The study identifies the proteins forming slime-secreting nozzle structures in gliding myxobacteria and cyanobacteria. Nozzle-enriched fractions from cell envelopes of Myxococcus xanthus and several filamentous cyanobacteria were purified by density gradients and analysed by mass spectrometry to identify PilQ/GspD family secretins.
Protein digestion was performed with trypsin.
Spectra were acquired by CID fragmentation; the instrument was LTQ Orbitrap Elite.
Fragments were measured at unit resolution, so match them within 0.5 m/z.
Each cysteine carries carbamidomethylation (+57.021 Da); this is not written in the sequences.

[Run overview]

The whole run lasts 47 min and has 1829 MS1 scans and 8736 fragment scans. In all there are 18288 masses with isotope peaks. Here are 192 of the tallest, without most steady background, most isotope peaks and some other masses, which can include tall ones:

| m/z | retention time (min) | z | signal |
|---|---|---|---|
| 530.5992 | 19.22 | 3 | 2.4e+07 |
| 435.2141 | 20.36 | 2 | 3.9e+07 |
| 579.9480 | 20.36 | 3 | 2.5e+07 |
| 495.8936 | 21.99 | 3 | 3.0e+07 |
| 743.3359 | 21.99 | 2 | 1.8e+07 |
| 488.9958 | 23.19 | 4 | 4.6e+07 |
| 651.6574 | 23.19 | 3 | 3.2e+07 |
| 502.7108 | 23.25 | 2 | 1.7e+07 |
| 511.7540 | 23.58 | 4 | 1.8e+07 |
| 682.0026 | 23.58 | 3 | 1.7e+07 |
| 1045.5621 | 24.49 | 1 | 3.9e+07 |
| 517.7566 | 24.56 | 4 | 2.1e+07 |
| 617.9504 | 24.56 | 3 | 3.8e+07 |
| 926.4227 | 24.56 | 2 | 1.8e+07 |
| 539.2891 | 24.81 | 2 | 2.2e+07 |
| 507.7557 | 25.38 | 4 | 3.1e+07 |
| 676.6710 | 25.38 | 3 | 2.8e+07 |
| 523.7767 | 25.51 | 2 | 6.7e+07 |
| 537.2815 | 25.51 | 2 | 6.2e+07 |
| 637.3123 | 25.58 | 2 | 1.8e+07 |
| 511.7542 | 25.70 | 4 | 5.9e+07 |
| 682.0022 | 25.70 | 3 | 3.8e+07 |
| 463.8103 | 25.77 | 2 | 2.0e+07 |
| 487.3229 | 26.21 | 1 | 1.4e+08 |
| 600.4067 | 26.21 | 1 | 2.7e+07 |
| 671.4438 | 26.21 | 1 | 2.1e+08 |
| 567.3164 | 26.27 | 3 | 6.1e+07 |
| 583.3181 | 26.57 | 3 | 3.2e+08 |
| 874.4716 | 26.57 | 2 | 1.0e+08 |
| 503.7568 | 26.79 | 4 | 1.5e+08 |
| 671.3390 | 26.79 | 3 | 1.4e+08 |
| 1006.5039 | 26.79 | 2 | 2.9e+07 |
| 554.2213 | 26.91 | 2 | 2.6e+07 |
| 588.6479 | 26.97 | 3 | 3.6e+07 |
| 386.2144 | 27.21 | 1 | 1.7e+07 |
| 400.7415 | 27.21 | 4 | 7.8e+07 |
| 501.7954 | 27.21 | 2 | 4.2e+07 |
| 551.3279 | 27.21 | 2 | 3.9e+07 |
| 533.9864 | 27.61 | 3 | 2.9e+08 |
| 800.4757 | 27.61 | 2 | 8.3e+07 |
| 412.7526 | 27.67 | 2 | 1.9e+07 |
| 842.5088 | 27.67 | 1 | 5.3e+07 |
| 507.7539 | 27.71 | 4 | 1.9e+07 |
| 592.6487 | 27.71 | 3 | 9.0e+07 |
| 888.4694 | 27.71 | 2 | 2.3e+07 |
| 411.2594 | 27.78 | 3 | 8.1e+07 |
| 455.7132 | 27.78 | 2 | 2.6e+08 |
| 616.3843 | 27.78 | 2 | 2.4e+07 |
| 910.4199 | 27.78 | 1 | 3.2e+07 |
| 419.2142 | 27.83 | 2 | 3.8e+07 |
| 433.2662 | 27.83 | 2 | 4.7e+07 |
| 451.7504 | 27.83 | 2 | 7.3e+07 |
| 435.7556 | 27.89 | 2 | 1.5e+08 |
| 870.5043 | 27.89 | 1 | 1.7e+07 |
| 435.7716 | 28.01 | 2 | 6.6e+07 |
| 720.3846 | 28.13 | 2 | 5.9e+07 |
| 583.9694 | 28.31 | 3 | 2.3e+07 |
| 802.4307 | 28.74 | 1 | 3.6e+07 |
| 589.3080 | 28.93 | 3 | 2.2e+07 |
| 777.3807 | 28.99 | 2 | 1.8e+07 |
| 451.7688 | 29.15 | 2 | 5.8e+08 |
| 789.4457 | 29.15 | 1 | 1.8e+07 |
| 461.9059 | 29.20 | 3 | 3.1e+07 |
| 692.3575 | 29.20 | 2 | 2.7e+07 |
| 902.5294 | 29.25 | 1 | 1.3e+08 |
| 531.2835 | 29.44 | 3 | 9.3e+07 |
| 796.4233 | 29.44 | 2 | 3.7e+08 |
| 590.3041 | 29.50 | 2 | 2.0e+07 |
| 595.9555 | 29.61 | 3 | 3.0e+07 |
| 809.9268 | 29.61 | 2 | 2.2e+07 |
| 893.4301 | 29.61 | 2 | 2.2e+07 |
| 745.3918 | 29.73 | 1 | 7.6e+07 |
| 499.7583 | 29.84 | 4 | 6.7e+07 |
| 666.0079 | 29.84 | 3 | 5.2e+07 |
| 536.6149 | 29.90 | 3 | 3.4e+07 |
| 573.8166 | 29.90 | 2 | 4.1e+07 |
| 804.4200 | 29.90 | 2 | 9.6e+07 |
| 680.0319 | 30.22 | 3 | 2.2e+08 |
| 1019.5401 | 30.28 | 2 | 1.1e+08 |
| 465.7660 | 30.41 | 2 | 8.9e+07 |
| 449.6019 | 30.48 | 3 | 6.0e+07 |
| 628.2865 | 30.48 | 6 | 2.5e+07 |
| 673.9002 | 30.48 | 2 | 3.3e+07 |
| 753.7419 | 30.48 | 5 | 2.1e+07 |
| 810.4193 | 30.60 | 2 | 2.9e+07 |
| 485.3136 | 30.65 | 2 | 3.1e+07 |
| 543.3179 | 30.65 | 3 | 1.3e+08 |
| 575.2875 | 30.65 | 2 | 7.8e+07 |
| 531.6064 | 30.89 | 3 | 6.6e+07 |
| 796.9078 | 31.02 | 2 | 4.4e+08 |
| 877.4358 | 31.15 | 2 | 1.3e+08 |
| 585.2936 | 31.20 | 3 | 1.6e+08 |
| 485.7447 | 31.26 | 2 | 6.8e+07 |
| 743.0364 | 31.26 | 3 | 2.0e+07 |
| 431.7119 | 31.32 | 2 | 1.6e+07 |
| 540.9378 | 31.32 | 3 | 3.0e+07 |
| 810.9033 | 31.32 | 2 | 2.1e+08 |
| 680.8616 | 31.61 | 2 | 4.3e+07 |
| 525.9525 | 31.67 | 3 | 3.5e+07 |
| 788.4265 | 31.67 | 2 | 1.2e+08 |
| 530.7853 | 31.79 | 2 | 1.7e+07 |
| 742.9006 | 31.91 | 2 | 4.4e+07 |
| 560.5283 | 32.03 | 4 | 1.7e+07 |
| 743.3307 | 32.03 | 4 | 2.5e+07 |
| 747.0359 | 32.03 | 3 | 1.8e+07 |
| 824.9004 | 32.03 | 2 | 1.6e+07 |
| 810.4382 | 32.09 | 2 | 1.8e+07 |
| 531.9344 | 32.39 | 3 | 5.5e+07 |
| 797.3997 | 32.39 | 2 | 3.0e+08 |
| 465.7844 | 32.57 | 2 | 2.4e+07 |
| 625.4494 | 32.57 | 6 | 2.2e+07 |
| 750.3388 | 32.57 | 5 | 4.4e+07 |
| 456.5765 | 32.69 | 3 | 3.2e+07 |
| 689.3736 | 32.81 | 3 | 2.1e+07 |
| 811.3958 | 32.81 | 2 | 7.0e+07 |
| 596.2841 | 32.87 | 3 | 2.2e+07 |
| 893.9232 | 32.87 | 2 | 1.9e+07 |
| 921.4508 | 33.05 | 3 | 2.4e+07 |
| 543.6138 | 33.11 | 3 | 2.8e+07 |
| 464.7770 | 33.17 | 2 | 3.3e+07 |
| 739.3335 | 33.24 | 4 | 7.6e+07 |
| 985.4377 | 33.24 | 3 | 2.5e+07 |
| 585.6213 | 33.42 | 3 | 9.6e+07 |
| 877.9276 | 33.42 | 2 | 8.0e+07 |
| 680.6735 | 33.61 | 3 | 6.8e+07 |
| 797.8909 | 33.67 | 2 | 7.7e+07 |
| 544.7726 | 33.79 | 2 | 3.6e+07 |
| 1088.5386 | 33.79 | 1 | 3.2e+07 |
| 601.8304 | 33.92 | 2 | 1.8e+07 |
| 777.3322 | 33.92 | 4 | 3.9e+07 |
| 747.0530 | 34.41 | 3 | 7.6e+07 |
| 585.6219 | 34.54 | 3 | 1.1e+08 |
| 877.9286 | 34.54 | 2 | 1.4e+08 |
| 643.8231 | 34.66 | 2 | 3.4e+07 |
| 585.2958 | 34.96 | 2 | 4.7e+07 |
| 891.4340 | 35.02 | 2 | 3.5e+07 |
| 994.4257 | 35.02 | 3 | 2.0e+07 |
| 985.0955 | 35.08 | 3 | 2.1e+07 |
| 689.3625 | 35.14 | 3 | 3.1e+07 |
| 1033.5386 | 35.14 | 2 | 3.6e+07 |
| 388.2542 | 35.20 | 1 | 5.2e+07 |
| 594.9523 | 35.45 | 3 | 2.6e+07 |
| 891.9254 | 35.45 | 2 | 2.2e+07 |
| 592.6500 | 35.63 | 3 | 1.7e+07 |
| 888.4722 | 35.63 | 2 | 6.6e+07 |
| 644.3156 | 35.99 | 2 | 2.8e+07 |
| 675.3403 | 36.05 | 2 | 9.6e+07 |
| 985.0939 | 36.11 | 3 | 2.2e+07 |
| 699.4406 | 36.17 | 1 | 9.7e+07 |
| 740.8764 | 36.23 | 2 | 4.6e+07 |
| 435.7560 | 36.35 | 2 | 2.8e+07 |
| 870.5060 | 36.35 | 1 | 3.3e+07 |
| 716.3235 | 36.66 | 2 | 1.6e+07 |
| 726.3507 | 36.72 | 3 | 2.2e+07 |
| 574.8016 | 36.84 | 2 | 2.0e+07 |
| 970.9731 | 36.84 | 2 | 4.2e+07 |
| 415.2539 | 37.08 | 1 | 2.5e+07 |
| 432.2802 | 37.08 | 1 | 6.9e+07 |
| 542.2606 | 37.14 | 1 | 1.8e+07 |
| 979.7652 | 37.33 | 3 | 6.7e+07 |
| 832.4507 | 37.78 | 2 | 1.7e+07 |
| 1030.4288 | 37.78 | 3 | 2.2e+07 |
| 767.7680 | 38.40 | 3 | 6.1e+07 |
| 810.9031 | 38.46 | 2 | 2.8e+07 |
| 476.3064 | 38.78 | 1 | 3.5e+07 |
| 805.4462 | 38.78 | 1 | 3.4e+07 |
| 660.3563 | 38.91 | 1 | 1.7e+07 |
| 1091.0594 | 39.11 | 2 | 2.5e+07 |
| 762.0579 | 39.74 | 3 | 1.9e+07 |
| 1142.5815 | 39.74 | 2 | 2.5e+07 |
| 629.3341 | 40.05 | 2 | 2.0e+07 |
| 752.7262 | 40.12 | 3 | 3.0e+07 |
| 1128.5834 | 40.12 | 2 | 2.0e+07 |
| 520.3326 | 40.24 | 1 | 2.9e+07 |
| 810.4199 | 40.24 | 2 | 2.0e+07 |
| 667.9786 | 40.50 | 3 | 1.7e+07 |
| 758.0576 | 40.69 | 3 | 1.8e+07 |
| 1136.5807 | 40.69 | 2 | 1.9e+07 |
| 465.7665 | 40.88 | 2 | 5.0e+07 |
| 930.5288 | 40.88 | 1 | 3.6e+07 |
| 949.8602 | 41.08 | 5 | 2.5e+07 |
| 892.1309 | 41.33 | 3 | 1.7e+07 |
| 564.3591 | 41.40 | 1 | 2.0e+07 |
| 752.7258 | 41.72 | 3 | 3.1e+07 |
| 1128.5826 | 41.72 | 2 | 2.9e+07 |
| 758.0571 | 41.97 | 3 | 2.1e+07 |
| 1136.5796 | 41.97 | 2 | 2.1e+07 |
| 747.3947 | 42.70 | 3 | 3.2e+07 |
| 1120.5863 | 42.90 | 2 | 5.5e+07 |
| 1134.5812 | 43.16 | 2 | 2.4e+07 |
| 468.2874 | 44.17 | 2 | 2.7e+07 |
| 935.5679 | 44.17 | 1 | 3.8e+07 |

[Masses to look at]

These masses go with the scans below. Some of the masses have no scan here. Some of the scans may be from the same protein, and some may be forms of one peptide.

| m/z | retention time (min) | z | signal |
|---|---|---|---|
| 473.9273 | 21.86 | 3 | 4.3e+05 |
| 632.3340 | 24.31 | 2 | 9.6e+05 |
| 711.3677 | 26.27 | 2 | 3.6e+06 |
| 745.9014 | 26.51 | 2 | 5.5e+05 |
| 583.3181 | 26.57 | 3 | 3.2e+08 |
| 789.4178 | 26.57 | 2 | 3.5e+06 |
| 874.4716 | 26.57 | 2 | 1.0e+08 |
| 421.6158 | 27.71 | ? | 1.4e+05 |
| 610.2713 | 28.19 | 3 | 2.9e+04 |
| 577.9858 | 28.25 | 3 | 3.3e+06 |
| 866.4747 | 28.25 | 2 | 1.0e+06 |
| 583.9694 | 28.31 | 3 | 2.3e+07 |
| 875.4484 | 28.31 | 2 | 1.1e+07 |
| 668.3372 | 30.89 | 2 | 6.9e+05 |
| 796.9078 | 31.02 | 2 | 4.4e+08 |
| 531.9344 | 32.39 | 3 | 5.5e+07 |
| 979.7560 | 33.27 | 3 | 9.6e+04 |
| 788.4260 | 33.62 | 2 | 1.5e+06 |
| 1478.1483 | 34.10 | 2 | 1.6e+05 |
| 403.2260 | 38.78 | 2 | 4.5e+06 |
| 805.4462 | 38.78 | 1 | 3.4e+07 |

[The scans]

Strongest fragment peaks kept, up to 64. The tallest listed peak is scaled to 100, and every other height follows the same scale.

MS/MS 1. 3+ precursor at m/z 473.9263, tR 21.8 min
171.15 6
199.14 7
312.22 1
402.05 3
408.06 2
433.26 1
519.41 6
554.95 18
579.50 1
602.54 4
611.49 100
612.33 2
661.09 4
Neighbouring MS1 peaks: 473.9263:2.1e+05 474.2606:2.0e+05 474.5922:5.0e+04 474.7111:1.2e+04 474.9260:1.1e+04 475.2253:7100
Assignment: VVIATAGTGAEM(ox)KR [99%]
From: Lipoprotein (MXAN_2710, Q1D8U6, Myxococcus xanthus)
Assignments:
171.15 6 a2+
199.14 7 b2+
312.22 1 b3+
402.05 3 ?
408.06 2 y12+++
433.26 1 ?
519.41 6 y10++
554.95 18 y11++
579.50 1 ?
602.54 4 y12-H2O++
611.49 100 y12++
612.33 2 ?
661.09 4 y13++

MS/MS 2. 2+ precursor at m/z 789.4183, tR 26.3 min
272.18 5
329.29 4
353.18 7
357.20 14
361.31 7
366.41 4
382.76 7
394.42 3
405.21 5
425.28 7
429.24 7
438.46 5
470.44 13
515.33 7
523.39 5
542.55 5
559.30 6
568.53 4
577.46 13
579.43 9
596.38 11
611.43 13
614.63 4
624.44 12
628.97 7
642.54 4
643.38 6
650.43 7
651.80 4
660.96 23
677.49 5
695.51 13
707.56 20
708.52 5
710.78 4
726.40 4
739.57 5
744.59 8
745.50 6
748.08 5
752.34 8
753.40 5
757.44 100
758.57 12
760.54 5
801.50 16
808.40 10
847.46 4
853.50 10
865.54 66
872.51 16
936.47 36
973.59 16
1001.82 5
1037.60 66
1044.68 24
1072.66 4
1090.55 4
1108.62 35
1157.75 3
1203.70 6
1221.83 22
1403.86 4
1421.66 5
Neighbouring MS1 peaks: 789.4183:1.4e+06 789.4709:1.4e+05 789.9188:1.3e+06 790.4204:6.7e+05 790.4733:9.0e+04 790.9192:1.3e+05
Against scan 1, this peptide measures about 158.06 Da heavier. The peaks in common include that scan's y12++ and y13++. Shifted by that mass: that scan's b2+ to 357.20 (b4+ here), b3+ to 470.44 (b5+ here).
Assignment: SAVVIATAGTGAEM(ox)KR [99%]
From: Lipoprotein (MXAN_2710, Q1D8U6, Myxococcus xanthus)
Assignments:
272.18 5 ?
329.29 4 a4+
353.18 7 ?
357.20 14 b4+
361.31 7 ?
366.41 4 ?
382.76 7 ?
394.42 3 ?
405.21 5 ?
425.28 7 ?
429.24 7 ?
438.46 5 ?
470.44 13 b5+
515.33 7 ?
523.39 5 b6-H2O+
542.55 5 ?
559.30 6 ?
568.53 4 ?
577.46 13 ?
579.43 9 y4+
596.38 11 ?
611.43 13 y12++
614.63 4 ?
624.44 12 b7-H2O+
628.97 7 ?
642.54 4 b7+
643.38 6 ?
650.43 7 y5+
651.80 4 ?
660.96 23 y13++
677.49 5 ?
695.51 13 b8-H2O+
707.56 20 y6+
708.52 5 y6+ iso1
710.78 4 ?
726.40 4 ?
739.57 5 ?
744.59 8 ?
745.50 6 ?
748.08 5 ?
752.34 8 ?
753.40 5 ?
757.44 100 ?
758.57 12 ?
760.54 5 ?
801.50 16 ?
808.40 10 y7+
847.46 4 y8-H2O+
853.50 10 b10-H2O+
865.54 66 y8+
872.51 16 ?
936.47 36 y9+
973.59 16 ?
1001.82 5 ?
1037.60 66 y10+
1044.68 24 ?
1072.66 4 ?
1090.55 4 y11-H2O+
1108.62 35 y11+
1157.75 3 ?
1203.70 6 y12-H2O+
1221.83 22 y12+
1403.86 4 b15+
1421.66 5 ?

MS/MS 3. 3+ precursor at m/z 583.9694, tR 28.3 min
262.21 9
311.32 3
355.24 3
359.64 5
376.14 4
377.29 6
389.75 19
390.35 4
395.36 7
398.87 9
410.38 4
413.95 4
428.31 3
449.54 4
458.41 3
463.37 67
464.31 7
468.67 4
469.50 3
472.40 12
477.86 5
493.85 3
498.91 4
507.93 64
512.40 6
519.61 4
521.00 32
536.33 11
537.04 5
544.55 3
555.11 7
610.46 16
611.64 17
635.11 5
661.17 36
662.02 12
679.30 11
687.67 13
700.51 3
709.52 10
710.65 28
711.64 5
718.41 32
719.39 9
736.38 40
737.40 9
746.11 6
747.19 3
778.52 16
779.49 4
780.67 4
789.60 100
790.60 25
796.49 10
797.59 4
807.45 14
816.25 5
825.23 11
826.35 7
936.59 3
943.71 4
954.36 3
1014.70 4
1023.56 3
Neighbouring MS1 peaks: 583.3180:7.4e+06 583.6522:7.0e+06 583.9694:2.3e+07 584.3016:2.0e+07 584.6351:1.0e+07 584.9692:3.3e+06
Assignment: RAVSPVVSFAGTN(deam)SNSR [75%]; alternatively RAVSPVVSFAGTNSN(deam)SR [20%]
The site of the modification is ambiguous.
From: Lipoprotein (MXAN_2710, Q1D8U6, Myxococcus xanthus)
Assignments, assuming the first:
262.21 9 y2+
311.32 3 ?
355.24 3 b7++
359.64 5 ?
376.14 4 ?
377.29 6 ?
389.75 19 b8-H2O++
390.35 4 ?
395.36 7 ?
398.87 9 b8++
410.38 4 ?
413.95 4 ?
428.31 3 ?
449.54 4 ?
458.41 3 ?
463.37 67 y4+
464.31 7 y4+ iso1
468.67 4 ?
469.50 3 ?
472.40 12 b9++
477.86 5 y9++
493.85 3 ?
498.91 4 ?
507.93 64 b10++
512.40 6 ?
519.61 4 ?
521.00 32 y10++
536.33 11 b11++
537.04 5 ?
544.55 3 ?
555.11 7 ?
610.46 16 b6+
611.64 17 ?
635.11 5 ?
661.17 36 ?
662.02 12 ?
679.30 11 y6+
687.67 13 ?
700.51 3 ?
709.52 10 b7+
710.65 28 ?
711.64 5 ?
718.41 32 y7-H2O+
719.39 9 ?
736.38 40 y7+
737.40 9 y7+ iso1
746.11 6 ?
747.19 3 ?
778.52 16 b8-H2O+
779.49 4 b8-H2O+ iso1
780.67 4 ?
789.60 100 ?
790.60 25 ?
796.49 10 b8+
797.59 4 ?
807.45 14 y8+
816.25 5 ?
825.23 11 ?
826.35 7 ?
936.59 3 ?
943.71 4 b9+
954.36 3 ?
1014.70 4 b10+
1023.56 3 ?

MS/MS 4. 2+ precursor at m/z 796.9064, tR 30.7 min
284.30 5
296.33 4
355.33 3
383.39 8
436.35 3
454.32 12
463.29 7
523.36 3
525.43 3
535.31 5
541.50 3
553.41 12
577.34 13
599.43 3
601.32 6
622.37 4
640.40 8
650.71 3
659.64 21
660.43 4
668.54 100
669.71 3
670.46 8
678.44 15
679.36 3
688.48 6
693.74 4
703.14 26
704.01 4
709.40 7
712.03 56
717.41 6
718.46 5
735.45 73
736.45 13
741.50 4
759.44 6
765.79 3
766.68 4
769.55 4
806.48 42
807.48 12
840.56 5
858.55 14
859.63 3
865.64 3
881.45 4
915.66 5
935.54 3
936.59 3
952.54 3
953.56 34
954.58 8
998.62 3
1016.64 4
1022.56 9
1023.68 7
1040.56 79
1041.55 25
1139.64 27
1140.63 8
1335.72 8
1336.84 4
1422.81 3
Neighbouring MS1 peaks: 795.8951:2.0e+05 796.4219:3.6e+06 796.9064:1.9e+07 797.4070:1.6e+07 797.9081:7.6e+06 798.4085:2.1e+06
Assignment: AVSPVVSFAGTNSNSR [99%]
From: Lipoprotein (MXAN_2710, Q1D8U6, Myxococcus xanthus)
Assignments:
284.30 5 ?
296.33 4 ?
355.33 3 b4+
383.39 8 ?
436.35 3 b5-H2O+
454.32 12 b5+
463.29 7 y4+
523.36 3 ?
525.43 3 a6+
535.31 5 b6-H2O+
541.50 3 ?
553.41 12 b6+
577.34 13 y5+
599.43 3 ?
601.32 6 ?
622.37 4 b7-H2O+
640.40 8 b7+
650.71 3 ?
659.64 21 y13-H2O++
660.43 4 ?
668.54 100 y13++
669.71 3 ?
670.46 8 ?
678.44 15 y6+
679.36 3 y6+ iso1
688.48 6 ?
693.74 4 ?
703.14 26 y14-H2O++
704.01 4 ?
709.40 7 ?
712.03 56 y14++
717.41 6 y7-H2O+
718.46 5 ?
735.45 73 y7+
736.45 13 y7+ iso1
741.50 4 ?
759.44 6 ?
765.79 3 ?
766.68 4 ?
769.55 4 b8-H2O+
806.48 42 y8+
807.48 12 y8+ iso1
840.56 5 b9-H2O+
858.55 14 b9+
859.63 3 b9+ iso1
865.64 3 ?
881.45 4 ?
915.66 5 b10+
935.54 3 y9-H2O+
936.59 3 y9-NH3+
952.54 3 ?
953.56 34 y9+
954.58 8 y9+ iso1
998.62 3 b11-H2O+
1016.64 4 b11+
1022.56 9 y10-H2O+
1023.68 7 y10-H2O+ iso1
1040.56 79 y10+
1041.55 25 y10+ iso1
1139.64 27 y11+
1140.63 8 y11+ iso1
1335.72 8 y13+
1336.84 4 y13+ iso1
1422.81 3 y14+

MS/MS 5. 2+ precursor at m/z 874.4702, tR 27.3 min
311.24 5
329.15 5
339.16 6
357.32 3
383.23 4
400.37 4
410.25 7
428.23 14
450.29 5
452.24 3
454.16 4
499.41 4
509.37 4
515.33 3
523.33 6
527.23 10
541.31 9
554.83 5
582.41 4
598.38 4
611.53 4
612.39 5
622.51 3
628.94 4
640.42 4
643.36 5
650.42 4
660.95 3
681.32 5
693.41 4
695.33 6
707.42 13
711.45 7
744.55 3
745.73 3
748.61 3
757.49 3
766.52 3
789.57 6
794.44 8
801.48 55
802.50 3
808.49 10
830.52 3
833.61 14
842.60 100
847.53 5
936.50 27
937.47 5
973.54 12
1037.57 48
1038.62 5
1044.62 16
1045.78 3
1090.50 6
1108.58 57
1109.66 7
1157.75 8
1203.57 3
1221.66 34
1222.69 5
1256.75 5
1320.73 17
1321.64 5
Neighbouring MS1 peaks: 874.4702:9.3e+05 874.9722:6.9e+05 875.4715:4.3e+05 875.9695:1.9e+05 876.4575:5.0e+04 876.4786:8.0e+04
Compared with scan 2, the neutral mass is about 170.10 Da heavier. The two peak together, so the shorter may have broken off the longer in the ion source. Recurring here: scan 2's y5+, y6+, y7+, y9+, y10+, y11+, y12+ and y13++. Moved by the same mass: scan 2's b4+ to 527.23 (b6+ here), b5+ to 640.42 (b7+ here).
Assignment: VASAVVIATAGTGAEM(ox)KR [99%]
From: Lipoprotein (MXAN_2710, Q1D8U6, Myxococcus xanthus)
Assignments:
311.24 5 b4-H2O+
329.15 5 b4+
339.16 6 ?
357.32 3 ?
383.23 4 ?
400.37 4 a5+
410.25 7 b5-H2O+
428.23 14 b5+
450.29 5 y3+
452.24 3 ?
454.16 4 ?
499.41 4 a6+
509.37 4 b6-H2O+
515.33 3 ?
523.33 6 ?
527.23 10 b6+
541.31 9 ?
554.83 5 y11++
582.41 4 ?
598.38 4 ?
611.53 4 ?
612.39 5 a7+
622.51 3 b7-H2O+
628.94 4 ?
640.42 4 b7+
643.36 5 ?
650.42 4 y5+
660.95 3 y13++
681.32 5 ?
693.41 4 b8-H2O+
695.33 6 ?
707.42 13 y6+
711.45 7 b8+
744.55 3 ?
745.73 3 ?
748.61 3 ?
757.49 3 ?
766.52 3 ?
789.57 6 y16++
794.44 8 b9-H2O+
801.48 55 ?
802.50 3 ?
808.49 10 y7+
830.52 3 ?
833.61 14 ?
842.60 100 ?
847.53 5 y8-H2O+
936.50 27 y9+
937.47 5 y9+ iso1
973.54 12 ?
1037.57 48 y10+
1038.62 5 y10+ iso1
1044.62 16 ?
1045.78 3 ?
1090.50 6 y11-H2O+
1108.58 57 y11+
1109.66 7 y11+ iso1
1157.75 8 ?
1203.57 3 y12-H2O+
1221.66 34 y12+
1222.69 5 y12+ iso1
1256.75 5 ?
1320.73 17 y13+
1321.64 5 y13+ iso1

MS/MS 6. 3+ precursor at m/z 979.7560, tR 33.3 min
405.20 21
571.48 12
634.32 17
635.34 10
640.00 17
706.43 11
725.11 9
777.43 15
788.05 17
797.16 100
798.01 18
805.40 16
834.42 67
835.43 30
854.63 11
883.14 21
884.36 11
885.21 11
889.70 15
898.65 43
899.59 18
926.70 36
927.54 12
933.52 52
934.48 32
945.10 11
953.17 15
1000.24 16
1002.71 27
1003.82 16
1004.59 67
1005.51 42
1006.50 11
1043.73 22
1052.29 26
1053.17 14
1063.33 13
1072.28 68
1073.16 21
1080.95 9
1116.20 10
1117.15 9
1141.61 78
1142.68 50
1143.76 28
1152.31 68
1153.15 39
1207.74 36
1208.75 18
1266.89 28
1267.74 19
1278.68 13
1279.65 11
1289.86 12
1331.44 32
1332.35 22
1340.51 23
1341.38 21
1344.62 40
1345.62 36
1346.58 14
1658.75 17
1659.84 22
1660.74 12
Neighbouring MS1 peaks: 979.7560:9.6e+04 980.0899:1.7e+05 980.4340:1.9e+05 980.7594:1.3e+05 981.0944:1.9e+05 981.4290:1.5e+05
Assignment: (pyro)-QFTFQCGSFSGDGSGLHHAVGAWDETR [99%]
From: Lipoprotein (MXAN_2710, Q1D8U6, Myxococcus xanthus)
Assignments:
405.20 21 y3+
571.48 12 y10++
634.32 17 ?
635.34 10 ?
640.00 17 ?
706.43 11 y5+
725.11 9 y13++
777.43 15 y6+
788.05 17 y15-H2O++
797.16 100 y15++
798.01 18 ?
805.40 16 ?
834.42 67 y7+
835.43 30 y7+ iso1
854.63 11 y16++
883.14 21 y17++
884.36 11 ?
885.21 11 ?
889.70 15 ?
898.65 43 b17++
899.59 18 ?
926.70 36 y18++
927.54 12 ?
933.52 52 y8+
934.48 32 y8+ iso1
945.10 11 ?
953.17 15 ?
1000.24 16 y19++
1002.71 27 ?
1003.82 16 ?
1004.59 67 y9+
1005.51 42 y9+ iso1
1006.50 11 ?
1043.73 22 y20++ or b20-H2O++
1052.29 26 ?
1053.17 14 ?
1063.33 13 ?
1072.28 68 y21++
1073.16 21 ?
1080.95 9 b21++
1116.20 10 ?
1117.15 9 ?
1141.61 78 y10+
1142.68 50 y10+ iso1
1143.76 28 ?
1152.31 68 y22++
1153.15 39 ?
1207.74 36 ?
1208.75 18 ?
1266.89 28 ?
1267.74 19 ?
1278.68 13 y11+
1279.65 11 y11+ iso1
1289.86 12 y24++
1331.44 32 b25++ or y25-H2O++
1332.35 22 ?
1340.51 23 y25++
1341.38 21 ?
1344.62 40 ?
1345.62 36 ?
1346.58 14 ?
1658.75 17 ?
1659.84 22 b16+
1660.74 12 b16+ iso1

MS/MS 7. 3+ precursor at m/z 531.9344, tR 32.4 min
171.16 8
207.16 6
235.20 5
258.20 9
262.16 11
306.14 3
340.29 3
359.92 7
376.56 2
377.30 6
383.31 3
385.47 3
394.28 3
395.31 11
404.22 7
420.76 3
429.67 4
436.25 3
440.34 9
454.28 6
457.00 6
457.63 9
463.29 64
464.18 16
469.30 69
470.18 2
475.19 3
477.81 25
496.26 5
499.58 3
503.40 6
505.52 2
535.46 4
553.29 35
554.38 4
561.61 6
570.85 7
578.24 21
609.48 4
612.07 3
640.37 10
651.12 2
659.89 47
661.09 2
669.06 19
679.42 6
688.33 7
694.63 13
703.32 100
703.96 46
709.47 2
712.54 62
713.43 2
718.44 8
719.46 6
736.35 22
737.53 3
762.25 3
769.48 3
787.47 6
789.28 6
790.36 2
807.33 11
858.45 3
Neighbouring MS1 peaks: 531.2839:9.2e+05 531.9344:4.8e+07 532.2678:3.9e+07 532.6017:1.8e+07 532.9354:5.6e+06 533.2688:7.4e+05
Against scan 4, the neutral mass is about 0.98 Da heavier. Recurring here: scan 4's b5+, b6+, b7+ and b9+.
Assignment: AVSPVVSFAGTNSN(deam)SR [80%]; alternatively AVSPVVSFAGTN(deam)SNSR [20%]
The site of the modification is ambiguous.
From: Lipoprotein (MXAN_2710, Q1D8U6, Myxococcus xanthus)
Assignments, assuming the first:
171.16 8 b2+
207.16 6 ?
235.20 5 ?
258.20 9 b3+
262.16 11 y2+
306.14 3 ?
340.29 3 ?
359.92 7 ?
376.56 2 ?
377.30 6 y3+
383.31 3 ?
385.47 3 ?
394.28 3 ?
395.31 11 y8-H2O++
404.22 7 y8++
420.76 3 ?
429.67 4 ?
436.25 3 b5-H2O+
440.34 9 ?
454.28 6 b5+
457.00 6 ?
457.63 9 ?
463.29 64 ?
464.18 16 y4+
469.30 69 ?
470.18 2 ?
475.19 3 ?
477.81 25 y9++
496.26 5 ?
499.58 3 ?
503.40 6 ?
505.52 2 ?
535.46 4 ?
553.29 35 b6+
554.38 4 b6+ iso1
561.61 6 ?
570.85 7 y11++
578.24 21 y5+
609.48 4 ?
612.07 3 ?
640.37 10 b7+
651.12 2 ?
659.89 47 y13-H2O++
661.09 2 ?
669.06 19 y13++
679.42 6 y6+
688.33 7 ?
694.63 13 ?
703.32 100 y14-H2O++
703.96 46 ?
709.47 2 ?
712.54 62 y14++
713.43 2 ?
718.44 8 ?
719.46 6 ?
736.35 22 y7+
737.53 3 y7+ iso1
762.25 3 ?
769.48 3 ?
787.47 6 b8+
789.28 6 ?
790.36 2 ?
807.33 11 y8+
858.45 3 b9+

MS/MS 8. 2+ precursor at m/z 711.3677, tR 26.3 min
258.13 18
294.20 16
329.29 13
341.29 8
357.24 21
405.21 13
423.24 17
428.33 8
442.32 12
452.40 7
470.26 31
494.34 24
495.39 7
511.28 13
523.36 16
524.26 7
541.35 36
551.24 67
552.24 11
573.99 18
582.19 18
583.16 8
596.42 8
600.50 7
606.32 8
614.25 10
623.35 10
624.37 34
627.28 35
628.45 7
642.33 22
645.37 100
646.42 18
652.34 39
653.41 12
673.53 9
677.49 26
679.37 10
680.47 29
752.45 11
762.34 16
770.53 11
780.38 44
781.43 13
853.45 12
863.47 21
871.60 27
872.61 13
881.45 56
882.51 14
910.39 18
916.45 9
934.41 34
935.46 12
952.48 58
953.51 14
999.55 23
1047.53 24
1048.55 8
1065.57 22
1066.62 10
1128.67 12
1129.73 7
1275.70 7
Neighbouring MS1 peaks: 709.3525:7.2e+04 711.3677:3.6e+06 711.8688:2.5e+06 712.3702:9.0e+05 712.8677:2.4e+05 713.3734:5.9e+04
Against scan 2, the neutral mass is about 156.10 Da lighter. Recurring here: that scan's b4+, b5+ and b7+. Shifted by that mass: that scan's y4+ to 423.24 (y3+ here), y5+ to 494.34 (y4+ here), y6+ to 551.24 (y5+ here), y7+ to 652.34 (y6+ here), y9+ to 780.38 (y8+ here).
Assignment: SAVVIATAGTGAEM(ox)K [98%]
From: Lipoprotein (MXAN_2710, Q1D8U6, Myxococcus xanthus)
Assignments:
258.13 18 b3+
294.20 16 y2+
329.29 13 a4+
341.29 8 ?
357.24 21 b4+
405.21 13 y3-H2O+
423.24 17 y3+
428.33 8 ?
442.32 12 a5+
452.40 7 b5-H2O+
470.26 31 b5+
494.34 24 y4+
495.39 7 y4+ iso1
511.28 13 ?
523.36 16 b6-H2O+
524.26 7 b6-H2O+ iso1
541.35 36 b6+
551.24 67 y5+
552.24 11 y5+ iso1
573.99 18 ?
582.19 18 ?
583.16 8 ?
596.42 8 ?
600.50 7 ?
606.32 8 ?
614.25 10 ?
623.35 10 ?
624.37 34 b7-H2O+
627.28 35 ?
628.45 7 ?
642.33 22 b7+
645.37 100 ?
646.42 18 ?
652.34 39 y6+
653.41 12 y6+ iso1
673.53 9 ?
677.49 26 ?
679.37 10 ?
680.47 29 ?
752.45 11 b9-H2O+
762.34 16 y8-H2O+
770.53 11 b9+
780.38 44 y8+
781.43 13 y8+ iso1
853.45 12 b10-H2O+
863.47 21 ?
871.60 27 b10+
872.61 13 b10+ iso1
881.45 56 y9+
882.51 14 y9+ iso1
910.39 18 ?
916.45 9 ?
934.41 34 ?
935.46 12 ?
952.48 58 y10+
953.51 14 y10+ iso1
999.55 23 b12+
1047.53 24 y11-H2O+
1048.55 8 ?
1065.57 22 y11+
1066.62 10 y11+ iso1
1128.67 12 b13+
1129.73 7 b13+ iso1
1275.70 7 b14+

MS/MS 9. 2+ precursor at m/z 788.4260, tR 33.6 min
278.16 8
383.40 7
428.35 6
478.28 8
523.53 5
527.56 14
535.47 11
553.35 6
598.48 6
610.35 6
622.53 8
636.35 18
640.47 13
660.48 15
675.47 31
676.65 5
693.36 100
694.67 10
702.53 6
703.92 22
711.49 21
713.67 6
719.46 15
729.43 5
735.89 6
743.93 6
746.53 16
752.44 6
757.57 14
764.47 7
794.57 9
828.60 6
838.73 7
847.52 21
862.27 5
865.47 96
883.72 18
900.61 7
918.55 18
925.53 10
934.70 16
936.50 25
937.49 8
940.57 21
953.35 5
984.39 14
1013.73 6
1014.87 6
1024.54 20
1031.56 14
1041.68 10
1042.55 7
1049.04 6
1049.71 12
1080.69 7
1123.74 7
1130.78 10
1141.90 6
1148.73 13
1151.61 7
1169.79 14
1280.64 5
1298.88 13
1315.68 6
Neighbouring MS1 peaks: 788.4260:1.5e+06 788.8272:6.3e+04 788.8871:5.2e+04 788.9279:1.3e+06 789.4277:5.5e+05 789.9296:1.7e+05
Compared with scan 5, this peptide measures about 172.09 Da lighter. Recurring here: scan 5's b5+, b6+, b7+ and b8+. Moved by the same mass: scan 5's y3+ to 278.16 (y2+ here), y5+ to 478.28 (y4+ here), y6+ to 535.47 (y5+ here), y7+ to 636.35 (y6+ here), y9+ to 764.47 (y8+ here).
Assignment: VASAVVIATAGTGAEMK [99%]
From: Lipoprotein (MXAN_2710, Q1D8U6, Myxococcus xanthus)
Assignments:
278.16 8 y2+
383.40 7 ?
428.35 6 b5+
478.28 8 y4+
523.53 5 ?
527.56 14 b6+
535.47 11 y5+
553.35 6 ?
598.48 6 ?
610.35 6 ?
622.53 8 b7-H2O+
636.35 18 y6+
640.47 13 b7+
660.48 15 ?
675.47 31 y7-H2O+
676.65 5 y7-H2O+ iso1
693.36 100 y7+
694.67 10 ?
702.53 6 ?
703.92 22 ?
711.49 21 b8+
713.67 6 ?
719.46 15 ?
729.43 5 ?
735.89 6 ?
743.93 6 ?
746.53 16 ?
752.44 6 ?
757.57 14 ?
764.47 7 y8+
794.57 9 b9-H2O+
828.60 6 ?
838.73 7 ?
847.52 21 y9-H2O+
862.27 5 ?
865.47 96 y9+
883.72 18 b10+
900.61 7 ?
918.55 18 y10-H2O+
925.53 10 ?
934.70 16 ?
936.50 25 y10+
937.49 8 y10+ iso1
940.57 21 b11+
953.35 5 ?
984.39 14 ?
1013.73 6 a12+
1014.87 6 ?
1024.54 20 ?
1031.56 14 y11-H2O+
1041.68 10 b12+
1042.55 7 b12+ iso1
1049.04 6 ?
1049.71 12 y11+
1080.69 7 b13-H2O+
1123.74 7 ?
1130.78 10 ?
1141.90 6 ?
1148.73 13 y12+
1151.61 7 b14-H2O+
1169.79 14 b14+
1280.64 5 ?
1298.88 13 b15+
1315.68 6 ?

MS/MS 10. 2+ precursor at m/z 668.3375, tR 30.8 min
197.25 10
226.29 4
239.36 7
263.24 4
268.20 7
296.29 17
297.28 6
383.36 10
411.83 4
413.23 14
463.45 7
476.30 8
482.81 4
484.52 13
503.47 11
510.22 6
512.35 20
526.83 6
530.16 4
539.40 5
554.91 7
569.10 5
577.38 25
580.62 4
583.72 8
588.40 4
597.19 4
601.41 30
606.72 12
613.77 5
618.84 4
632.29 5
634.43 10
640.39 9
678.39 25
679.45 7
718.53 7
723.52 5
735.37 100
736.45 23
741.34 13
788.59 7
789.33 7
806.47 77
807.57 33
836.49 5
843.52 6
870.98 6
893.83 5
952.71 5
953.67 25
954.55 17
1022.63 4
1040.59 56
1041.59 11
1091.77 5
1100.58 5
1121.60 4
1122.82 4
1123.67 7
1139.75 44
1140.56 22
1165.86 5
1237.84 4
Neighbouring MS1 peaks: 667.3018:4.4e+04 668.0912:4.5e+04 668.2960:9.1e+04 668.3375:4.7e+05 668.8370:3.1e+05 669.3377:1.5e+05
Compared with scan 4, this peptide measures about 257.14 Da lighter. Recurring here: that scan's y4+, y5+, y6+, y7+, y8+, y9+, y10+ and y11+. Moved by the same mass: scan 4's b5+ to 197.25 (b2+ here), b6+ to 296.29 (b3+ here), b7+ to 383.36 (b4+ here), b9+ to 601.41 (b6+ here).
Assignment: PVVSFAGTNSNSR [99%]
From: Lipoprotein (MXAN_2710, Q1D8U6, Myxococcus xanthus)
Assignments:
197.25 10 b2+
226.29 4 ?
239.36 7 ?
263.24 4 ?
268.20 7 ?
296.29 17 b3+
297.28 6 ?
383.36 10 b4+
411.83 4 ?
413.23 14 ?
463.45 7 y4+
476.30 8 ?
482.81 4 ?
484.52 13 ?
503.47 11 ?
510.22 6 ?
512.35 20 b5-H2O+
526.83 6 ?
530.16 4 ?
539.40 5 ?
554.91 7 ?
569.10 5 ?
577.38 25 y5+
580.62 4 ?
583.72 8 ?
588.40 4 ?
597.19 4 ?
601.41 30 b6+
606.72 12 ?
613.77 5 ?
618.84 4 ?
632.29 5 ?
634.43 10 ?
640.39 9 b7-H2O+
678.39 25 y6+
679.45 7 y6+ iso1
718.53 7 ?
723.52 5 ?
735.37 100 y7+
736.45 23 y7+ iso1
741.34 13 ?
788.59 7 y8-H2O+
789.33 7 ?
806.47 77 y8+
807.57 33 y8+ iso1
836.49 5 ?
843.52 6 ?
870.98 6 ?
893.83 5 ?
952.71 5 ?
953.67 25 y9+
954.55 17 y9+ iso1
1022.63 4 y10-H2O+
1040.59 56 y10+
1041.59 11 y10+ iso1
1091.77 5 ?
1100.58 5 ?
1121.60 4 y11-H2O+
1122.82 4 ?
1123.67 7 ?
1139.75 44 y11+
1140.56 22 y11+ iso1
1165.86 5 ?
1237.84 4 ?

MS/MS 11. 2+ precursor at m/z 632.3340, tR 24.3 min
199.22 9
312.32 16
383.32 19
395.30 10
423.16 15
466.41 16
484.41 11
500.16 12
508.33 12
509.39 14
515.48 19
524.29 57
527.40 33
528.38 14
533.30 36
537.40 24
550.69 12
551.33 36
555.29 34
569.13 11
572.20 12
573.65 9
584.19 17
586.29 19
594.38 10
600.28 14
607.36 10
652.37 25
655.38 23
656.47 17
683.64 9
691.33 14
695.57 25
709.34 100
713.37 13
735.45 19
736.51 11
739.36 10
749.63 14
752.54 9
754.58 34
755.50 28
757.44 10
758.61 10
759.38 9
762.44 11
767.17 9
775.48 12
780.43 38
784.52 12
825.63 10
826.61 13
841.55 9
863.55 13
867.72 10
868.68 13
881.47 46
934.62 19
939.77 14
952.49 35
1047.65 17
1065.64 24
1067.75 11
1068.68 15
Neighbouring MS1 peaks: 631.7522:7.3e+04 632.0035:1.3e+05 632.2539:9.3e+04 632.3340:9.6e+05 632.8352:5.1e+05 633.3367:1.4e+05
Compared with scan 8, this peptide measures about 158.07 Da lighter. Recurring here: that scan's y3+, y5+, y6+, y8+, y9+, y10+ and y11+. Shifted by that mass: that scan's b4+ to 199.22 (b2+ here), b5+ to 312.32 (b3+ here), b6+ to 383.32 (b4+ here), b7+ to 484.41 (b5+ here), b12+ to 841.55 (b10+ here).
Assignment: VVIATAGTGAEM(ox)K [99%]
From: Lipoprotein (MXAN_2710, Q1D8U6, Myxococcus xanthus)
Assignments:
199.22 9 b2+
312.32 16 b3+
383.32 19 b4+
395.30 10 ?
423.16 15 y3+
466.41 16 b5-H2O+
484.41 11 b5+
500.16 12 ?
508.33 12 ?
509.39 14 ?
515.48 19 ?
524.29 57 ?
527.40 33 ?
528.38 14 ?
533.30 36 y11++ or y5-H2O+
537.40 24 b6-H2O+
550.69 12 ?
551.33 36 y5+
555.29 34 b6+
569.13 11 ?
572.20 12 ?
573.65 9 ?
584.19 17 ?
586.29 19 ?
594.38 10 b7-H2O+
600.28 14 ?
607.36 10 ?
652.37 25 y6+
655.38 23 ?
656.47 17 ?
683.64 9 ?
691.33 14 y7-H2O+
695.57 25 b8-H2O+
709.34 100 y7+
713.37 13 ?
735.45 19 ?
736.51 11 ?
739.36 10 ?
749.63 14 ?
752.54 9 b9-H2O+
754.58 34 ?
755.50 28 ?
757.44 10 ?
758.61 10 ?
759.38 9 ?
762.44 11 y8-H2O+
767.17 9 ?
775.48 12 ?
780.43 38 y8+
784.52 12 ?
825.63 10 ?
826.61 13 ?
841.55 9 b10+
863.55 13 ?
867.72 10 ?
868.68 13 ?
881.47 46 y9+
934.62 19 ?
939.77 14 ?
952.49 35 y10+
1047.65 17 ?
1065.64 24 y11+
1067.75 11 ?
1068.68 15 ?

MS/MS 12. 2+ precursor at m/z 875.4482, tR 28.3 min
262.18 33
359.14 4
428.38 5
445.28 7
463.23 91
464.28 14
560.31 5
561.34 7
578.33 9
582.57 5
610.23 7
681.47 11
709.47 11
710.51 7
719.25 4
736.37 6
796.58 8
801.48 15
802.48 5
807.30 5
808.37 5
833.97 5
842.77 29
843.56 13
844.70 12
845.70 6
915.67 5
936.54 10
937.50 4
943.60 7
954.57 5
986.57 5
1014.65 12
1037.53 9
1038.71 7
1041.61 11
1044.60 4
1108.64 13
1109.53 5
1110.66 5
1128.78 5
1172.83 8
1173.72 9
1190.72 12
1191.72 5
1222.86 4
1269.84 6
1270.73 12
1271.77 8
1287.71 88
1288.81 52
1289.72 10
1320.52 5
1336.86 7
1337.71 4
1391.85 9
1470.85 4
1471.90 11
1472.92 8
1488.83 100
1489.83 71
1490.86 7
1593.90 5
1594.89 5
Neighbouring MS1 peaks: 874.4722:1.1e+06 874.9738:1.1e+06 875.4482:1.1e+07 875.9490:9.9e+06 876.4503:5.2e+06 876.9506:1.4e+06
Assignment: RAVSPVVSFAGTN(deam)SNSR [90%]; alternatively RAVSPVVSFAGTNSN(deam)SR [10%]
The site of the modification is ambiguous.
From: Lipoprotein (MXAN_2710, Q1D8U6, Myxococcus xanthus)
Assignments, assuming the first:
262.18 33 y2+
359.14 4 y3-NH3+
428.38 5 ?
445.28 7 y4-H2O+
463.23 91 y4+
464.28 14 y4+ iso1
560.31 5 y5-H2O+
561.34 7 y5-NH3+
578.33 9 y5+
582.57 5 a6+
610.23 7 ?
681.47 11 a7+
709.47 11 b7+
710.51 7 ?
719.25 4 ?
736.37 6 y7+
796.58 8 b8+
801.48 15 ?
802.48 5 ?
807.30 5 y8+
808.37 5 ?
833.97 5 ?
842.77 29 ?
843.56 13 ?
844.70 12 ?
845.70 6 ?
915.67 5 a9+
936.54 10 y9-H2O+
937.50 4 ?
943.60 7 b9+
954.57 5 y9+
986.57 5 a10+
1014.65 12 b10+
1037.53 9 ?
1038.71 7 ?
1041.61 11 y10+
1044.60 4 ?
1108.64 13 ?
1109.53 5 ?
1110.66 5 ?
1128.78 5 ?
1172.83 8 b12+
1173.72 9 ?
1190.72 12 ?
1191.72 5 ?
1222.86 4 ?
1269.84 6 b13-H2O+
1270.73 12 b13-NH3+
1271.77 8 b13-NH3+ iso1
1287.71 88 b13+
1288.81 52 b13+ iso1
1289.72 10 ?
1320.52 5 ?
1336.86 7 ?
1337.71 4 ?
1391.85 9 ?
1470.85 4 b15-H2O+
1471.90 11 b15-NH3+
1472.92 8 b15-NH3+ iso1
1488.83 100 b15+
1489.83 71 b15+ iso1
1490.86 7 ?
1593.90 5 y16+
1594.89 5 y16+ iso1

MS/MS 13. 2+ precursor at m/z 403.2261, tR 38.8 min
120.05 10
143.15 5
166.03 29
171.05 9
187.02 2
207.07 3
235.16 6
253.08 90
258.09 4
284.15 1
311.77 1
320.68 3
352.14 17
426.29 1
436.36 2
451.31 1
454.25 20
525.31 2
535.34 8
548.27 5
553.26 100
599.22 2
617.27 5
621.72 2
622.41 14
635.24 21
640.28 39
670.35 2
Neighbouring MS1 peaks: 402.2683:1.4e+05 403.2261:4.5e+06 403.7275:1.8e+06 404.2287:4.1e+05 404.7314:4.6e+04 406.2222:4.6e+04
Against scan 4, the neutral mass is about 787.36 Da lighter. Shared peaks include scan 4's b5+, b6+ and b7+. Shifted by that mass: that scan's y9+ to 166.03 (y1+ here), y10+ to 253.08 (y2+ here), y11+ to 352.14 (y3+ here), y13+ to 548.27 (y5+ here), y14+ to 635.24 (y6+ here).
Assignment: AVSPVVSF [99%]
From: Lipoprotein (MXAN_2710, Q1D8U6, Myxococcus xanthus)
Assignments:
120.05 10 immonium F
143.15 5 a2+
166.03 29 y1+
171.05 9 b2+
187.02 2 ?
207.07 3 ?
235.16 6 y2-H2O+
253.08 90 y2+
258.09 4 b3+
284.15 1 ?
311.77 1 ?
320.68 3 ?
352.14 17 y3+
426.29 1 ?
436.36 2 ?
451.31 1 ?
454.25 20 b5+
525.31 2 ?
535.34 8 b6-H2O+
548.27 5 y5+
553.26 100 b6+
599.22 2 ?
617.27 5 y6-H2O+
621.72 2 ?
622.41 14 b7-H2O+
635.24 21 y6+
640.28 39 b7+
670.35 2 ?

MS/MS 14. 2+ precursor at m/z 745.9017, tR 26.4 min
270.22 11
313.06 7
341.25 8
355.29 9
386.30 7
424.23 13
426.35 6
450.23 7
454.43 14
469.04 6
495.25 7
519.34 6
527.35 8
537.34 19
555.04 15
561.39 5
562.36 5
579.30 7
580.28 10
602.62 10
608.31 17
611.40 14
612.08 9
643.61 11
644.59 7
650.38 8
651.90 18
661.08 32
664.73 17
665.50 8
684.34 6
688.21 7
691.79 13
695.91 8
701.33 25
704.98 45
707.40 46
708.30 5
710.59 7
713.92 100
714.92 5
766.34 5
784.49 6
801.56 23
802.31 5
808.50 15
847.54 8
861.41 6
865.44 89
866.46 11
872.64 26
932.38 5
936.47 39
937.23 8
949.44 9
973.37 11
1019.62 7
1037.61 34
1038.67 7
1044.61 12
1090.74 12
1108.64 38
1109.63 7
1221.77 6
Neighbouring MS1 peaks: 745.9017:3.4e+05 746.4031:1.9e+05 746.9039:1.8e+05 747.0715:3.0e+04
Compared with scan 1, the neutral mass is about 71.03 Da heavier. The peaks in common include scan 1's y10++, y11++, y12++ and y13++. Moved by the same mass: that scan's b2+ to 270.22 (b3+ here).
Assignment: AVVIATAGTGAEM(ox)KR [99%]
From: Lipoprotein (MXAN_2710, Q1D8U6, Myxococcus xanthus)
Assignments:
270.22 11 b3+
313.06 7 ?
341.25 8 ?
355.29 9 a4+
386.30 7 ?
424.23 13 y8-H2O++
426.35 6 a5+
450.23 7 y3+
454.43 14 b5+
469.04 6 y9++
495.25 7 ?
519.34 6 y10++
527.35 8 a6+
537.34 19 b6-H2O+
555.04 15 y11++
561.39 5 y4-H2O+
562.36 5 ?
579.30 7 y4+
580.28 10 ?
602.62 10 y12-H2O++
608.31 17 ?
611.40 14 y12++
612.08 9 ?
643.61 11 ?
644.59 7 ?
650.38 8 y5+
651.90 18 y13-H2O++
661.08 32 y13++
664.73 17 ?
665.50 8 ?
684.34 6 ?
688.21 7 ?
691.79 13 ?
695.91 8 ?
701.33 25 ?
704.98 45 ?
707.40 46 y6+
708.30 5 y6+ iso1
710.59 7 y14++
713.92 100 ?
714.92 5 ?
766.34 5 ?
784.49 6 b9+
801.56 23 ?
802.31 5 ?
808.50 15 y7+
847.54 8 y8-H2O+
861.41 6 ?
865.44 89 y8+
866.46 11 y8+ iso1
872.64 26 ?
932.38 5 ?
936.47 39 y9+
937.23 8 ?
949.44 9 ?
973.37 11 ?
1019.62 7 y10-H2O+
1037.61 34 y10+
1038.67 7 y10+ iso1
1044.61 12 ?
1090.74 12 ?
1108.64 38 y11+
1109.63 7 y11+ iso1
1221.77 6 y12+

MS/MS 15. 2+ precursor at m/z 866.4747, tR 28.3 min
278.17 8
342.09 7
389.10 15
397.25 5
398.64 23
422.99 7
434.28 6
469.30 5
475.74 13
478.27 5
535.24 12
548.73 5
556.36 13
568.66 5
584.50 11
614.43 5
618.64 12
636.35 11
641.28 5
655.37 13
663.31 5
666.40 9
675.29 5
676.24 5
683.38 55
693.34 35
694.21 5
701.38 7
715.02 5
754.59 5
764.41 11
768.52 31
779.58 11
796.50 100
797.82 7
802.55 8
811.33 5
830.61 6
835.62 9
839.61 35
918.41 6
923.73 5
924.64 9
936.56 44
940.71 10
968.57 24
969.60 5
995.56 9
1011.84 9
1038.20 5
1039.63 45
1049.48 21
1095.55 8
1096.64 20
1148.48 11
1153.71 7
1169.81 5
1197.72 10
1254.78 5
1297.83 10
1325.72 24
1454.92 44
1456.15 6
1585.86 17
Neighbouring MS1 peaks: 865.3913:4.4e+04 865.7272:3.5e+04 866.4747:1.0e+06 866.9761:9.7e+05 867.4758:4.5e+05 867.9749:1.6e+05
Relative to scan 9, the neutral mass is about 156.10 Da heavier. Recurring here: scan 9's y4+, y5+, y6+, y7+, y8+, y10+, y11+ and y12+. Moved by the same mass: that scan's b5+ to 584.50 (b6+ here), b6+ to 683.38 (b7+ here), b7+ to 796.50 (b8+ here), b10+ to 1039.63 (b11+ here), b11+ to 1096.64 (b12+ here).
Assignment: RVASAVVIATAGTGAEMK [99%]
From: Lipoprotein (MXAN_2710, Q1D8U6, Myxococcus xanthus)
Assignments:
278.17 8 y2+
342.09 7 ?
389.10 15 y3-H2O+
397.25 5 b4-NH3+
398.64 23 ?
422.99 7 ?
434.28 6 b9++
469.30 5 ?
475.74 13 ?
478.27 5 y4+
535.24 12 y5+
548.73 5 ?
556.36 13 a6+
568.66 5 ?
584.50 11 b6+
614.43 5 ?
618.64 12 ?
636.35 11 y6+
641.28 5 ?
655.37 13 a7+
663.31 5 ?
666.40 9 b7-NH3+
675.29 5 y7-H2O+
676.24 5 ?
683.38 55 b7+
693.34 35 y7+
694.21 5 y7+ iso1
701.38 7 ?
715.02 5 ?
754.59 5 ?
764.41 11 y8+
768.52 31 a8+
779.58 11 b8-NH3+ or y17-H2O++
796.50 100 b8+
797.82 7 ?
802.55 8 ?
811.33 5 ?
830.61 6 ?
835.62 9 ?
839.61 35 ?
918.41 6 y10-H2O+
923.73 5 ?
924.64 9 ?
936.56 44 y10+
940.71 10 ?
968.57 24 b10+
969.60 5 b10+ iso1
995.56 9 ?
1011.84 9 ?
1038.20 5 ?
1039.63 45 b11+
1049.48 21 y11+
1095.55 8 ?
1096.64 20 b12+
1148.48 11 y12+
1153.71 7 ?
1169.81 5 ?
1197.72 10 b13+
1254.78 5 b14+
1297.83 10 ?
1325.72 24 b15+
1454.92 44 b16+
1456.15 6 ?
1585.86 17 b17+

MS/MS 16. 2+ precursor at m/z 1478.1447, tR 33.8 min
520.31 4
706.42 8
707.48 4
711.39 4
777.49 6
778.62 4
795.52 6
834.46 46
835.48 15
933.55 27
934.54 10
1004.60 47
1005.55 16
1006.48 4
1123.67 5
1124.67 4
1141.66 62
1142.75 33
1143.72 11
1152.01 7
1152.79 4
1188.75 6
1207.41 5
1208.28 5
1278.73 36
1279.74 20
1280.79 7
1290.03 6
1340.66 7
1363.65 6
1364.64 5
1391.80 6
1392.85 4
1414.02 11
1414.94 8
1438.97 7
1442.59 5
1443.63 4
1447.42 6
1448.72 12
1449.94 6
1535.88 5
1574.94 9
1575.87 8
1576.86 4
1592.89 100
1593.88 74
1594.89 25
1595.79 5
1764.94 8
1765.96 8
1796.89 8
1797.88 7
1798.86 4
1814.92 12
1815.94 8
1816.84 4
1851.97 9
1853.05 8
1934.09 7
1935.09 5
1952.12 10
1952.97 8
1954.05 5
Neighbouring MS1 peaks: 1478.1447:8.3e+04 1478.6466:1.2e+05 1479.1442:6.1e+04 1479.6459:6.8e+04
Against scan 6, this peptide measures about 18.03 Da heavier. Recurring here: that scan's y5+, y6+, y7+, y8+, y9+, y10+ and y11+.
Assignment: QFTFQ(deam)CGSFSGDGSGLHHAVGAWDETR [85%]; alternatively Q(deam)FTFQCGSFSGDGSGLHHAVGAWDETR [5%]
The site of the modification is ambiguous.
From: Lipoprotein (MXAN_2710, Q1D8U6, Myxococcus xanthus)
Assignments, assuming the first:
520.31 4 y4+
706.42 8 y5+
707.48 4 y5+ iso1
711.39 4 ?
777.49 6 y6+
778.62 4 y6+ iso1
795.52 6 b6-H2O+
834.46 46 y7+
835.48 15 y7+ iso1
933.55 27 y8+
934.54 10 y8+ iso1
1004.60 47 y9+
1005.55 16 y9+ iso1
1006.48 4 ?
1123.67 5 y10-H2O+
1124.67 4 ?
1141.66 62 y10+
1142.75 33 y10+ iso1
1143.72 11 ?
1152.01 7 ?
1152.79 4 ?
1188.75 6 ?
1207.41 5 ?
1208.28 5 ?
1278.73 36 y11+
1279.74 20 y11+ iso1
1280.79 7 ?
1290.03 6 ?
1340.66 7 ?
1363.65 6 b12+
1364.64 5 b12+ iso1
1391.80 6 y12+
1392.85 4 y12+ iso1
1414.02 11 ?
1414.94 8 ?
1438.97 7 ?
1442.59 5 ?
1443.63 4 ?
1447.42 6 ?
1448.72 12 y13+
1449.94 6 ?
1535.88 5 y14+
1574.94 9 y15-H2O+
1575.87 8 ?
1576.86 4 ?
1592.89 100 y15+
1593.88 74 y15+ iso1
1594.89 25 ?
1595.79 5 ?
1764.94 8 y17+
1765.96 8 y17+ iso1
1796.89 8 b17-H2O+
1797.88 7 ?
1798.86 4 ?
1814.92 12 b17+
1815.94 8 b17+ iso1
1816.84 4 ?
1851.97 9 y18+
1853.05 8 y18+ iso1
1934.09 7 ?
1935.09 5 ?
1952.12 10 ?
1952.97 8 ?
1954.05 5 ?

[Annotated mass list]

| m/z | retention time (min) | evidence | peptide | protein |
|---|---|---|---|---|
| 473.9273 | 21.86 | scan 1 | VVIATAGTGAEM(ox)KR | Lipoprotein (Q1D8U6) |
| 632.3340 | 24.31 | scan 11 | VVIATAGTGAEM(ox)K | Lipoprotein (Q1D8U6) |
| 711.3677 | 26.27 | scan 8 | SAVVIATAGTGAEM(ox)K | Lipoprotein (Q1D8U6) |
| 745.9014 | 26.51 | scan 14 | AVVIATAGTGAEM(ox)KR | Lipoprotein (Q1D8U6) |
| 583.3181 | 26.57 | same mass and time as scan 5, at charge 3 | VASAVVIATAGTGAEM(ox)KR | Lipoprotein (Q1D8U6) |
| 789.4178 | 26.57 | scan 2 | SAVVIATAGTGAEM(ox)KR | Lipoprotein (Q1D8U6) |
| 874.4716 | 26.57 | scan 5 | VASAVVIATAGTGAEM(ox)KR | Lipoprotein (Q1D8U6) |
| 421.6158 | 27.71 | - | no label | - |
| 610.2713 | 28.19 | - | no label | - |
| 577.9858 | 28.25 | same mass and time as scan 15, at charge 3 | RVASAVVIATAGTGAEMK | Lipoprotein (Q1D8U6) |
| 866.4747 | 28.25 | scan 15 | RVASAVVIATAGTGAEMK | Lipoprotein (Q1D8U6) |
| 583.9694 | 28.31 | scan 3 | RAVSPVVSFAGTN(deam)SNSR (site uncertain) | Lipoprotein (Q1D8U6) |
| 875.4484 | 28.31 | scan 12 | RAVSPVVSFAGTN(deam)SNSR (site uncertain) | Lipoprotein (Q1D8U6) |
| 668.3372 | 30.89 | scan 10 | PVVSFAGTNSNSR | Lipoprotein (Q1D8U6) |
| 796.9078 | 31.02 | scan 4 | AVSPVVSFAGTNSNSR | Lipoprotein (Q1D8U6) |
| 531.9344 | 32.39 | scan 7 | AVSPVVSFAGTNSN(deam)SR (site uncertain) | Lipoprotein (Q1D8U6) |
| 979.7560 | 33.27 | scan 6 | (pyro)-QFTFQCGSFSGDGSGLHHAVGAWDETR | Lipoprotein (Q1D8U6) |
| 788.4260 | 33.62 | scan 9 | VASAVVIATAGTGAEMK | Lipoprotein (Q1D8U6) |
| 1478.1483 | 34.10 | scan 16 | QFTFQ(deam)CGSFSGDGSGLHHAVGAWDETR (site uncertain) | Lipoprotein (Q1D8U6) |
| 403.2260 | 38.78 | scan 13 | AVSPVVSF | Lipoprotein (Q1D8U6) |
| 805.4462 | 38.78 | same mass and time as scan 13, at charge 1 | AVSPVVSF | Lipoprotein (Q1D8U6) |

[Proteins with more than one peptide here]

- Scans 1, 2, 3, 4, 5, 6, 7, 8, 9, 10, 11, 12, 13, 14, 15 and 16: 13 peptides of Lipoprotein (MXAN_2710, Q1D8U6, Myxococcus xanthus). These scans cover residues 118-179 of its 531 residues.